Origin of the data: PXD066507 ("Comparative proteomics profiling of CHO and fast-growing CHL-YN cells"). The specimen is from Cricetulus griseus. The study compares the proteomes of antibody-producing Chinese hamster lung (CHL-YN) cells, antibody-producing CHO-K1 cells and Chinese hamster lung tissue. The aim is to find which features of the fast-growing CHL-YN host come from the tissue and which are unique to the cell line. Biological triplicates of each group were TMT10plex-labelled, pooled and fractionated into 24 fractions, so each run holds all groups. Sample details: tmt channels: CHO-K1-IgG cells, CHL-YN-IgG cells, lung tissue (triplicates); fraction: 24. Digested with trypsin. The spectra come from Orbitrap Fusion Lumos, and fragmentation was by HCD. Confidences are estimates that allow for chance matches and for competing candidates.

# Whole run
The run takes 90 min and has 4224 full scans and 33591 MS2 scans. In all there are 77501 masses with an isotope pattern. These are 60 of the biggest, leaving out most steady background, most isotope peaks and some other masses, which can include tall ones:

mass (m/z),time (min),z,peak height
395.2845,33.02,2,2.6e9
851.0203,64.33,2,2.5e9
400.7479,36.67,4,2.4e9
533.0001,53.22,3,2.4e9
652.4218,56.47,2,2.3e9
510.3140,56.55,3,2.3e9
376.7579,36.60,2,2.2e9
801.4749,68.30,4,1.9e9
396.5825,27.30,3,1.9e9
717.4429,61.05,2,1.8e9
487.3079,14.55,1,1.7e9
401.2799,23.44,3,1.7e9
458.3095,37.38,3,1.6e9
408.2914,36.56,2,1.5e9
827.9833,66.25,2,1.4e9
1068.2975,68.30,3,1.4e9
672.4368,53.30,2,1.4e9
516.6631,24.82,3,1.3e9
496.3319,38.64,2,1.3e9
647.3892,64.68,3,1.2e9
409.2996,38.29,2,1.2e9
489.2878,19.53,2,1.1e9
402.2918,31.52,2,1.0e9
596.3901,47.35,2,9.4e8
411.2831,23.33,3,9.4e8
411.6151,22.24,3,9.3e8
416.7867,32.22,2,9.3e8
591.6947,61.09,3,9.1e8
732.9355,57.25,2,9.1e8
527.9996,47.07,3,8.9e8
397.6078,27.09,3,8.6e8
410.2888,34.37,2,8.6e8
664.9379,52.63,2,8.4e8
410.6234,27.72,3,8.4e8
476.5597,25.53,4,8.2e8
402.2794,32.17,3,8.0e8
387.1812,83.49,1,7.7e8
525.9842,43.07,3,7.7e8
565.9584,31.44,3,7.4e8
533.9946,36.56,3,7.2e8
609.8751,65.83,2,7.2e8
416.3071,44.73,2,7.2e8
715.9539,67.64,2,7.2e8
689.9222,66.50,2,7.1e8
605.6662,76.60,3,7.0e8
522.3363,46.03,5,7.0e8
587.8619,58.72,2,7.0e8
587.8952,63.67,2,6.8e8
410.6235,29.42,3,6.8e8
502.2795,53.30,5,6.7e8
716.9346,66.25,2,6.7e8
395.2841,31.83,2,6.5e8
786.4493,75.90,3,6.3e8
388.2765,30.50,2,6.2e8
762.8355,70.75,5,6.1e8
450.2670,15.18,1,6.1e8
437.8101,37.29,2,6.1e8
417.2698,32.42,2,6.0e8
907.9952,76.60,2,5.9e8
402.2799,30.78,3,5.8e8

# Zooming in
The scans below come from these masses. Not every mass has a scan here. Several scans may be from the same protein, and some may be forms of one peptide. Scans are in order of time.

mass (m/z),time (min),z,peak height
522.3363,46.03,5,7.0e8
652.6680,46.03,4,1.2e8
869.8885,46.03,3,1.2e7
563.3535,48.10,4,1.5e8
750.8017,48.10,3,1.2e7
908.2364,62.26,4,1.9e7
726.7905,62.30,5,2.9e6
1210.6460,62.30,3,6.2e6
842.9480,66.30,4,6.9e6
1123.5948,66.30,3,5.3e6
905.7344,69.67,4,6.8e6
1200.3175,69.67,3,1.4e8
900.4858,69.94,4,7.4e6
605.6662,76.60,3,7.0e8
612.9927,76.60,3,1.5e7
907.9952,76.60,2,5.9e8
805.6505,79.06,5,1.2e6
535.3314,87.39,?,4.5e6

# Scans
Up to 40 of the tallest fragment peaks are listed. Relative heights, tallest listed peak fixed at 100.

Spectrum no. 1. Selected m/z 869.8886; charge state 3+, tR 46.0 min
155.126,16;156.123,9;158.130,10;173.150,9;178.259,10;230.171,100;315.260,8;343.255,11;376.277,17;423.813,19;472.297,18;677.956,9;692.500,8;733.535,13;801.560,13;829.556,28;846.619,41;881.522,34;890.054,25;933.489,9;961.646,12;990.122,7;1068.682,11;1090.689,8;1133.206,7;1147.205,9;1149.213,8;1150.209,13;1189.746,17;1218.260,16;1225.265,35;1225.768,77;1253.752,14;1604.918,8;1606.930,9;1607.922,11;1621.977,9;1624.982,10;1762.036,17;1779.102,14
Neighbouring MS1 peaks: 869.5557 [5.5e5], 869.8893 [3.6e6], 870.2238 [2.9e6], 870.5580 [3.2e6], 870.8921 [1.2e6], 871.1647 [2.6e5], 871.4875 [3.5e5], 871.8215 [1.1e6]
Peak annotations:
376.277: y1
733.535: y2
846.619: y3
423.813: y3++
961.646: y4
1090.689: y5
1253.752: y6
1779.102: y9
890.054: y9++
1068.682: y10++
1133.206: y11++
343.255: b1
472.297: b2
829.556: b3
677.956: b6++
1762.036: b9
881.522: b9++
315.260: a1
801.560: a3
933.489: internal-PAK[TMT6plex]YED
230.171: whole tag
Rank 1: [TMT6plex]-LEK[TMT6plex]PAK[TMT6plex]YEDIK[TMT6plex]K[TMT6plex] (very high, 99%)

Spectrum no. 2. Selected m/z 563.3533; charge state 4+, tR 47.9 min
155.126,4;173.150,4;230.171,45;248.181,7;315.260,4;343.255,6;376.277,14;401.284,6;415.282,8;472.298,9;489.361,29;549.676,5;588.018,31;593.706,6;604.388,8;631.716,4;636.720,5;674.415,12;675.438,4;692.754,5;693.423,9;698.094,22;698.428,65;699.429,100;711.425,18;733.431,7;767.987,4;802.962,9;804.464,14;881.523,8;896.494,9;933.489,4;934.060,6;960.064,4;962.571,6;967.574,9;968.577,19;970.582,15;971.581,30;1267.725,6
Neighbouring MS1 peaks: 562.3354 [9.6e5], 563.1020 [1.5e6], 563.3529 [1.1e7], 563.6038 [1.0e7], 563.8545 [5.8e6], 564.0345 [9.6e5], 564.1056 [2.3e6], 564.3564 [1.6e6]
Compared with scan 1, the neutral mass is about 357.26 Da lighter. Recurring here: that scan's b1, b2, b9++ and y1. Moved by the same mass, divided by the ion's charge: scan 1's y3 to 489.361 (y2 here), y4 to 604.388 (y3 here), y5 to 733.431 (y4 here), y6 to 896.494 (y5 here), y9++ to 711.425 (y8++ here).
Peak annotations:
376.277: y1
489.361: y2
604.388: y3
733.431: y4
896.494: y5
711.425: y8++
593.706: y9+++
636.720: y10+++
343.255: b1
472.298: b2
415.282: b3++
549.676: b8+++
881.523: b9++
588.018: b9+++
315.260: a1
933.489: internal-PAK[TMT6plex]YED
230.171: whole tag
Rank 1: [TMT6plex]-LEK[TMT6plex]PAK[TMT6plex]YEDIK[TMT6plex] (very high, 99%)

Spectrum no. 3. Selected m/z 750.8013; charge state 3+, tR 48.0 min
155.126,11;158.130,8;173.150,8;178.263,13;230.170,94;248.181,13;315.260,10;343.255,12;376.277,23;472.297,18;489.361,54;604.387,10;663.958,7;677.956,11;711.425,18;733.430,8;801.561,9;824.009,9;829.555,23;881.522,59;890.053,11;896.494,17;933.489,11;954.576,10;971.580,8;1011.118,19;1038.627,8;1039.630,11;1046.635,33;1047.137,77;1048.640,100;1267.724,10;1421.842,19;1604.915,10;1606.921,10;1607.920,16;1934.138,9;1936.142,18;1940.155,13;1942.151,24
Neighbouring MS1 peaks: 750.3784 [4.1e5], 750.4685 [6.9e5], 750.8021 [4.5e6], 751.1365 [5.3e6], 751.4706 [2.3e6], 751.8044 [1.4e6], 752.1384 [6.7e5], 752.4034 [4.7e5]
The same neutral mass as scan 2, in a different charge state and at about the same time. Recurring here: scan 2's b2, b9++, y1, y2, y3, y4, y5 and y8++.
Peak annotations:
376.277: y1
489.361: y2
604.387: y3
733.430: y4
896.494: y5
1421.842: y8
711.425: y8++
890.053: y9++
954.576: y10++
343.255: b1
472.297: b2
829.555: b3
677.956: b6++
824.009: b8++
881.522: b9++
315.260: a1
801.561: a3
933.489: internal-PAK[TMT6plex]YED
230.170: whole tag
Rank 1: [TMT6plex]-LEK[TMT6plex]PAK[TMT6plex]YEDIK[TMT6plex] (very high, 99%)

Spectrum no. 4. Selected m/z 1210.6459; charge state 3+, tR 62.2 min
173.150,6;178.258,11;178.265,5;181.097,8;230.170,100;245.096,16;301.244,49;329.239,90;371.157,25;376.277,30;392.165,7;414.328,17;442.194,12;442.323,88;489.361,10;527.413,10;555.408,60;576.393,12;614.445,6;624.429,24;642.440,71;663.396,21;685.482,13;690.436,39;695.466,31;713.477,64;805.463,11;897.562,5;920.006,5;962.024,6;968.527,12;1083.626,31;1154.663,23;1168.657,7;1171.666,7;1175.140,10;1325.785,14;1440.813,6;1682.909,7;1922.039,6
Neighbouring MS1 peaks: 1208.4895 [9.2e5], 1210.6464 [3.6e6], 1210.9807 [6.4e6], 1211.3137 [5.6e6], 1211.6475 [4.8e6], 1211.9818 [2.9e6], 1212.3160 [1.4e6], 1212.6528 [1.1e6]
Peak annotations:
376.277: y1
489.361: y2
576.393: y3
690.436: y4
805.463: y5
968.527: y6
1325.785: y7
663.396: y7++
1440.813: y8
1682.909: y10
920.006: y12++
329.239: b1
442.323: b2
555.408: b3
642.440: b4
713.477: b5
897.562: b7
1083.626: b9
1154.663: b10
1922.039: y13-CH4SO
624.429: b4-H2O
695.466: b5-H2O
301.244: a1
414.328: a2
527.413: a3
614.445: a4
685.482: a5
245.096: internal-PM[Oxidation]
371.157: internal-PSAD
392.165: internal-PM[Oxidation]F
442.194: internal-PSADA
230.170: whole tag
Rank 1: [TMT6plex]-VIISAPSADAPM[Oxidation]FVM[Oxidation]GVNQDK[TMT6plex]YDNSLK[TMT6plex] (high, 95%)

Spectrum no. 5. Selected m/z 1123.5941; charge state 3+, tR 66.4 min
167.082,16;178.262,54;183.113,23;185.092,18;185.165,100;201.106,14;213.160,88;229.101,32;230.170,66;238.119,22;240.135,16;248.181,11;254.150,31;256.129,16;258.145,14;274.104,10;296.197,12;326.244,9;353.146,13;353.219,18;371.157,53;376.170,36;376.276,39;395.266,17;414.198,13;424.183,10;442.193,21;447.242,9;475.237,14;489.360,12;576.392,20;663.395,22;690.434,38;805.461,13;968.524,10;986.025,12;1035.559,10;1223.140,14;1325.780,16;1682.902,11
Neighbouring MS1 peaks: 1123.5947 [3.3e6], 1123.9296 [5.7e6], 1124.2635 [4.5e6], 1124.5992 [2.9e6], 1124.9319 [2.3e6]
Compared with scan 4, the neutral mass is about 261.16 Da lighter. Recurring here: that scan's y2, y3, y4, y5, y6, y7, y7++ and y10.
Peak annotations:
376.276: y1
489.360: y2
576.392: y3
690.434: y4
805.461: y5
968.524: y6
1325.780: y7
663.395: y7++
1682.902: y10
213.160: b2
326.244: b3
395.266: b4-H2O
185.165: a2
167.082: internal-PS-H2O
185.092: internal-PS
201.106: internal-PM-CO
229.101: internal-PM
238.119: internal-SAP-H2O
256.129: internal-SAP
274.104: internal-SAD
371.157: internal-PSAD
376.170: internal-PMF
442.193: internal-PSADA
475.237: internal-PMFV
230.170: whole tag
Rank 1: VIISAPSADAPMFVMGVNQDK[TMT6plex]YDNSLK[TMT6plex] (high, 90%)

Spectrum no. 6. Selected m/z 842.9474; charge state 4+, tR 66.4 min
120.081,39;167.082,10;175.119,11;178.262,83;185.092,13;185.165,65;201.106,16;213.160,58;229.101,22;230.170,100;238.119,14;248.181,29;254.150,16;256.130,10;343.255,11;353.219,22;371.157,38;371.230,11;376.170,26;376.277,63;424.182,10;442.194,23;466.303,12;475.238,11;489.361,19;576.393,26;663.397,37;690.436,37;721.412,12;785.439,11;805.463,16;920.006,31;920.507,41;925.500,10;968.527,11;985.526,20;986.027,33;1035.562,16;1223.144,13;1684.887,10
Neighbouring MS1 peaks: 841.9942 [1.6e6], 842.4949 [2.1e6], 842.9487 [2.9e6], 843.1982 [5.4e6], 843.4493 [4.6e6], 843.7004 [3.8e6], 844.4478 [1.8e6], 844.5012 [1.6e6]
Same neutral mass as scan 5, in a different charge state and at about the same time. Recurring here: scan 5's b2, y1, y2, y3, y4, y5, y6 and y7++.
Peak annotations:
376.277: y1
489.361: y2
576.393: y3
690.436: y4
805.463: y5
968.527: y6
663.397: y7++
920.006: y12++
985.526: y13++
213.160: b2
925.500: b10
466.303: b5-H2O
185.165: a2
1684.887: p++
167.082: internal-PS-H2O
185.092: internal-PS
201.106: internal-PM-CO
229.101: internal-PM
238.119: internal-SAP-H2O
256.130: internal-SAP
371.157: internal-PSAD
376.170: internal-PMF
442.194: internal-PSADA
475.238: internal-PMFV
120.081: imm F
230.170: whole tag
920.507: y12++ isotope
986.027: y13++ isotope
Rank 1: VIISAPSADAPMFVMGVNQDK[TMT6plex]YDNSLK[TMT6plex] (high, 90%)

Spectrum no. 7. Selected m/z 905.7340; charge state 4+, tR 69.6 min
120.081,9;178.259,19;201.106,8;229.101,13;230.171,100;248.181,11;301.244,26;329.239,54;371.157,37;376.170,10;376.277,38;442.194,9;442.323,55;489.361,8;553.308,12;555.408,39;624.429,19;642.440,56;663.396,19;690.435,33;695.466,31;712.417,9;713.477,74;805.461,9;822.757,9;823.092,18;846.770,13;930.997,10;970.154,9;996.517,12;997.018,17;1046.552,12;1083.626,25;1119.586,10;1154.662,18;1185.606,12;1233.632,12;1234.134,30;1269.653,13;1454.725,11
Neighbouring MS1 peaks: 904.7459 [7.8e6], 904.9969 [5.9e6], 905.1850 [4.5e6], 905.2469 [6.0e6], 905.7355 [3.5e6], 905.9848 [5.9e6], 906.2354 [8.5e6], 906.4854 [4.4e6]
Relative to scan 6, the neutral mass is about 251.15 Da heavier. The peaks in common include that scan's y1, y2, y4, y5 and y7++.
Peak annotations:
376.277: y1
489.361: y2
690.435: y4
805.461: y5
663.396: y7++
930.997: y12++
996.517: y13++
1119.586: y15++
1233.632: y17++
822.757: y17+++
329.239: b1
442.323: b2
555.408: b3
642.440: b4
713.477: b5
1083.626: b9
1154.662: b10
624.429: b4-H2O
695.466: b5-H2O
301.244: a1
201.106: internal-PM-CO
229.101: internal-PM
371.157: internal-PSAD
376.170: internal-PMF
442.194: internal-PSADA
120.081: imm F
230.171: whole tag
823.092: y17+++ isotope
997.018: y13++ isotope
1234.134: y17++ isotope
Rank 1: [TMT6plex]-VIISAPSADAPMFVMGVNQDK[TMT6plex]YDNSLK[TMT6plex], carrying a sodium ion in place of a proton (+21.982 Da) at an undetermined site (high, 90%)

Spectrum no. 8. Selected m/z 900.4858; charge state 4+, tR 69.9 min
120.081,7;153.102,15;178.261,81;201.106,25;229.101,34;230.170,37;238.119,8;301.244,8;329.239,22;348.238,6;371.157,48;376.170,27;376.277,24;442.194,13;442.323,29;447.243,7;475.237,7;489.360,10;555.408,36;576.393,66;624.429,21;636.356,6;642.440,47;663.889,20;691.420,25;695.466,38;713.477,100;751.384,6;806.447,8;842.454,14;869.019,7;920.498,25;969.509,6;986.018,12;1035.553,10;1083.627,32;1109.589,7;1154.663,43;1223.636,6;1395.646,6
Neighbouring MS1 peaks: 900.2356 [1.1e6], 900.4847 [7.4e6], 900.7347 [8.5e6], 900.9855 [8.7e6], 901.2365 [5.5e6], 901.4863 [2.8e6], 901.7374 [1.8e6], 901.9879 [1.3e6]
Against scan 6, the neutral mass is about 230.15 Da heavier. Recurring here: that scan's y1, y2 and y3.
Peak annotations:
376.277: y1
489.360: y2
576.393: y3
691.420: y4
806.447: y5
969.509: y6
663.889: y7++
842.454: y10++
920.498: y12++
986.018: y13++
1035.553: y14++
329.239: b1
442.323: b2
555.408: b3
642.440: b4
713.477: b5
1083.627: b9
1154.663: b10
624.429: b4-H2O
695.466: b5-H2O
301.244: a1
201.106: internal-PM-CO
229.101: internal-PM
371.157: internal-PSAD
376.170: internal-PMF
442.194: internal-PSADA
475.237: internal-PMFV
636.356: internal-DK[TMT6plex]Y
751.384: internal-DK[TMT6plex]YD
120.081: imm F
230.170: whole tag
Rank 1: [TMT6plex]-VIISAPSADAPMFVMGVNQDK[TMT6plex]YDN[Deamidated]SLK[TMT6plex] (very high, 99%)

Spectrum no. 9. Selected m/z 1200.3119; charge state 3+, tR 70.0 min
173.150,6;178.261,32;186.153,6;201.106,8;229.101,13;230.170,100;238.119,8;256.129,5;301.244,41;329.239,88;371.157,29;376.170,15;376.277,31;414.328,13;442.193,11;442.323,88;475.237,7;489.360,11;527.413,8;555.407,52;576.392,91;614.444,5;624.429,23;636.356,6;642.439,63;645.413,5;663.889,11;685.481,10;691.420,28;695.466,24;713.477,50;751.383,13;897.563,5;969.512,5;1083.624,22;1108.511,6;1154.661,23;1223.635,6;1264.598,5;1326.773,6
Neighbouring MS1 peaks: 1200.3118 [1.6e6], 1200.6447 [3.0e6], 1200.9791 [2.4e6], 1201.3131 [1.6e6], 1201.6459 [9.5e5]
Same neutral mass as scan 8, at another charge and at about the same time. Shared peaks include that scan's b9, b10, y1, y2, y3, y4, y6 and y7++.
Peak annotations:
376.277: y1
489.360: y2
576.392: y3
691.420: y4
969.512: y6
1326.773: y7
663.889: y7++
329.239: b1
442.323: b2
555.407: b3
642.439: b4
713.477: b5
897.563: b7
1083.624: b9
1154.661: b10
624.429: b4-H2O
695.466: b5-H2O
301.244: a1
414.328: a2
527.413: a3
614.444: a4
685.481: a5
201.106: internal-PM-CO
229.101: internal-PM
238.119: internal-SAP-H2O
256.129: internal-SAP
371.157: internal-PSAD
376.170: internal-PMF
442.193: internal-PSADA
475.237: internal-PMFV
636.356: internal-DK[TMT6plex]Y
751.383: internal-DK[TMT6plex]YD
230.170: whole tag
Rank 1: [TMT6plex]-VIISAPSADAPMFVMGVNQDK[TMT6plex]YDN[Deamidated]SLK[TMT6plex] (very high, 99%)

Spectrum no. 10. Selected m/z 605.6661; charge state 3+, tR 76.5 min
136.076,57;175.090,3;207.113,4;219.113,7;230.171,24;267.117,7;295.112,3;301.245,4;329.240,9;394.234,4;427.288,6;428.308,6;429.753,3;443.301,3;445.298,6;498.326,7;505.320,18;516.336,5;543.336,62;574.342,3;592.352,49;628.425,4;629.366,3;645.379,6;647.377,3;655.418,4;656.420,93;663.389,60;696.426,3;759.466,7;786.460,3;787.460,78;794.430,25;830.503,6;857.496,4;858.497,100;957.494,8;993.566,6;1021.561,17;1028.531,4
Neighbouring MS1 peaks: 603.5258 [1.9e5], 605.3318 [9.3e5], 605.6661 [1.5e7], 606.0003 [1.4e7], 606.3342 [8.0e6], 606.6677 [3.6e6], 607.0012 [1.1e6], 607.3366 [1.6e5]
Peak annotations:
505.320: y2
592.352: y3
663.389: y4
794.430: y5
957.494: y6
1028.531: y7
329.240: b1
428.308: b2
543.336: b3
656.420: b4
787.460: b5
858.497: b6
1021.561: b7
574.342: y3-H2O
645.379: y4-H2O
301.245: a1
628.425: a4
759.466: a5
830.503: a6
993.566: a7
267.117: internal-YM-CO
295.112: internal-YM
427.288: internal-SK[TMT6plex]-H2O
445.298: internal-SK[TMT6plex]
498.326: internal-ASK[TMT6plex]-H2O
516.336: internal-ASK[TMT6plex]
647.377: internal-MASK[TMT6plex]
136.076: imm Y
230.171: whole tag
Rank 1: [TMT6plex]-VVDLMAYMASK[TMT6plex]E (very high, 99%)

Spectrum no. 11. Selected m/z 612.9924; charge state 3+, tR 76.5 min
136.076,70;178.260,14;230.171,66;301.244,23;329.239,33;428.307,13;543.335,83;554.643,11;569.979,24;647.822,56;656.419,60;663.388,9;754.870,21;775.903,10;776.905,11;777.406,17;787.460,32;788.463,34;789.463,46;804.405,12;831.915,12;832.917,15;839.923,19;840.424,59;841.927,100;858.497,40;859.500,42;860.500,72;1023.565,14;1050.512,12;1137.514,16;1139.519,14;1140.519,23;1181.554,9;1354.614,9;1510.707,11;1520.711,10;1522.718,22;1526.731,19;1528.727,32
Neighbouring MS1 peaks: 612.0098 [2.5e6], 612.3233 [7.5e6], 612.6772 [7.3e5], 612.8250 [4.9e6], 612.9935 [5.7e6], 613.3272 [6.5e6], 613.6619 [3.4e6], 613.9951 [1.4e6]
Relative to scan 10, this peptide measures about 21.98 Da heavier. The peaks in common include scan 10's b1, b2, b3, b4, b5 and b6. Moved by the same mass: that scan's y7 to 1050.512.
Peak annotations:
1050.512: y7
1181.554: y8
647.822: y9++
754.870: y11++
329.239: b1
428.307: b2
543.335: b3
656.419: b4
787.460: b5
858.497: b6
301.244: a1
136.076: imm Y
230.171: whole tag
859.500: b6 isotope
Rank 1: [TMT6plex]-VVDLMAYMASK[TMT6plex]E + a sodium ion in place of a proton (+21.982 Da) (site open) (high, 90%)

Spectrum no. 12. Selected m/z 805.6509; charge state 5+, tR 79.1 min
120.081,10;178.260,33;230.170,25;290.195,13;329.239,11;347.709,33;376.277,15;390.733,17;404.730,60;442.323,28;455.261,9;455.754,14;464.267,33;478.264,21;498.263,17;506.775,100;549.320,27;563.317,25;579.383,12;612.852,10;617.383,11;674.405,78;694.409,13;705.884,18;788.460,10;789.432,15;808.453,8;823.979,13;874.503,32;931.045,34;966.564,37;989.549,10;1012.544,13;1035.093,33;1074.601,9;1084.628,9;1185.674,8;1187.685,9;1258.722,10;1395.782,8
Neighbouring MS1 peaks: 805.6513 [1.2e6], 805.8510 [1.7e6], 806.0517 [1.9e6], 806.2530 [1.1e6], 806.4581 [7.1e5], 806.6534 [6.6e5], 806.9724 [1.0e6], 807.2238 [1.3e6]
Peak annotations:
376.277: y1
617.383: y4
674.405: y5
789.432: y6
989.549: y8
788.460: y11++
823.979: y12++
874.503: y13++
931.045: y14++
966.564: y15++
1035.093: y16++
1084.628: y17++
1185.674: y19++
329.239: b1
442.323: b2
579.383: b3
290.195: b3++
694.409: b4
347.709: b4++
808.453: b5
404.730: b5++
478.264: b6++
1012.544: b7
506.775: b7++
563.317: b8++
612.852: b9++
705.884: b11++
498.263: b7-NH3++
120.081: imm F
230.170: whole tag
Rank 1: [TMT6plex]-VIHDNFGIVEGLMTTVHAITATQK[TMT6plex]TVDGPSGK[TMT6plex] (very high, 99%)

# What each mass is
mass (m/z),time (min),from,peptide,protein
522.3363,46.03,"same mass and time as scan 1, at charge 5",[TMT6plex]-LEK[TMT6plex]PAK[TMT6plex]YEDIK[TMT6plex]K[TMT6plex],GAPDH
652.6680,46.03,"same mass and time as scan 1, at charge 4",[TMT6plex]-LEK[TMT6plex]PAK[TMT6plex]YEDIK[TMT6plex]K[TMT6plex],GAPDH
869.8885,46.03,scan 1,[TMT6plex]-LEK[TMT6plex]PAK[TMT6plex]YEDIK[TMT6plex]K[TMT6plex],GAPDH
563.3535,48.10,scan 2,[TMT6plex]-LEK[TMT6plex]PAK[TMT6plex]YEDIK[TMT6plex],GAPDH
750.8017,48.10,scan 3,[TMT6plex]-LEK[TMT6plex]PAK[TMT6plex]YEDIK[TMT6plex],GAPDH
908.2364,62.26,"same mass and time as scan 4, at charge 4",[TMT6plex]-VIISAPSADAPM[Oxidation]FVM[Oxidation]GVNQDK[TMT6plex]YDNSLK[TMT6plex],GAPDH
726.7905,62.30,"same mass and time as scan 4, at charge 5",[TMT6plex]-VIISAPSADAPM[Oxidation]FVM[Oxidation]GVNQDK[TMT6plex]YDNSLK[TMT6plex],GAPDH
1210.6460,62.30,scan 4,[TMT6plex]-VIISAPSADAPM[Oxidation]FVM[Oxidation]GVNQDK[TMT6plex]YDNSLK[TMT6plex],GAPDH
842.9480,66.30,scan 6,VIISAPSADAPMFVMGVNQDK[TMT6plex]YDNSLK[TMT6plex],GAPDH
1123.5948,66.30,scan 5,VIISAPSADAPMFVMGVNQDK[TMT6plex]YDNSLK[TMT6plex],GAPDH
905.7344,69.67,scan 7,"[TMT6plex]-VIISAPSADAPMFVMGVNQDK[TMT6plex]YDNSLK[TMT6plex] plus a sodium ion in place of a proton (+21.982 Da), site not determined",GAPDH
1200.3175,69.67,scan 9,[TMT6plex]-VIISAPSADAPMFVMGVNQDK[TMT6plex]YDN[Deamidated]SLK[TMT6plex],GAPDH
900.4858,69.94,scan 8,[TMT6plex]-VIISAPSADAPMFVMGVNQDK[TMT6plex]YDN[Deamidated]SLK[TMT6plex],GAPDH
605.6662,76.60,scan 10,[TMT6plex]-VVDLMAYMASK[TMT6plex]E,GAPDH
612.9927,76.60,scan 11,"[TMT6plex]-VVDLMAYMASK[TMT6plex]E and a sodium ion in place of a proton (+21.982 Da), position not fixed by the fragments",GAPDH
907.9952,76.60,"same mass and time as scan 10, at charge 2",[TMT6plex]-VVDLMAYMASK[TMT6plex]E,GAPDH
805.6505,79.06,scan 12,[TMT6plex]-VIHDNFGIVEGLMTTVHAITATQK[TMT6plex]TVDGPSGK[TMT6plex],GAPDH
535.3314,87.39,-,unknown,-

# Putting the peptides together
- Scans 1, 2, 3, 4, 5, 6, 7, 8, 9, 10, 11 and 12: 5 peptides of Glyceraldehyde-3-phosphate dehydrogenase (GAPDH, P17244). These scans cover residues 117-143, 161-192, 247-258 and 322-333 of its 333 residues.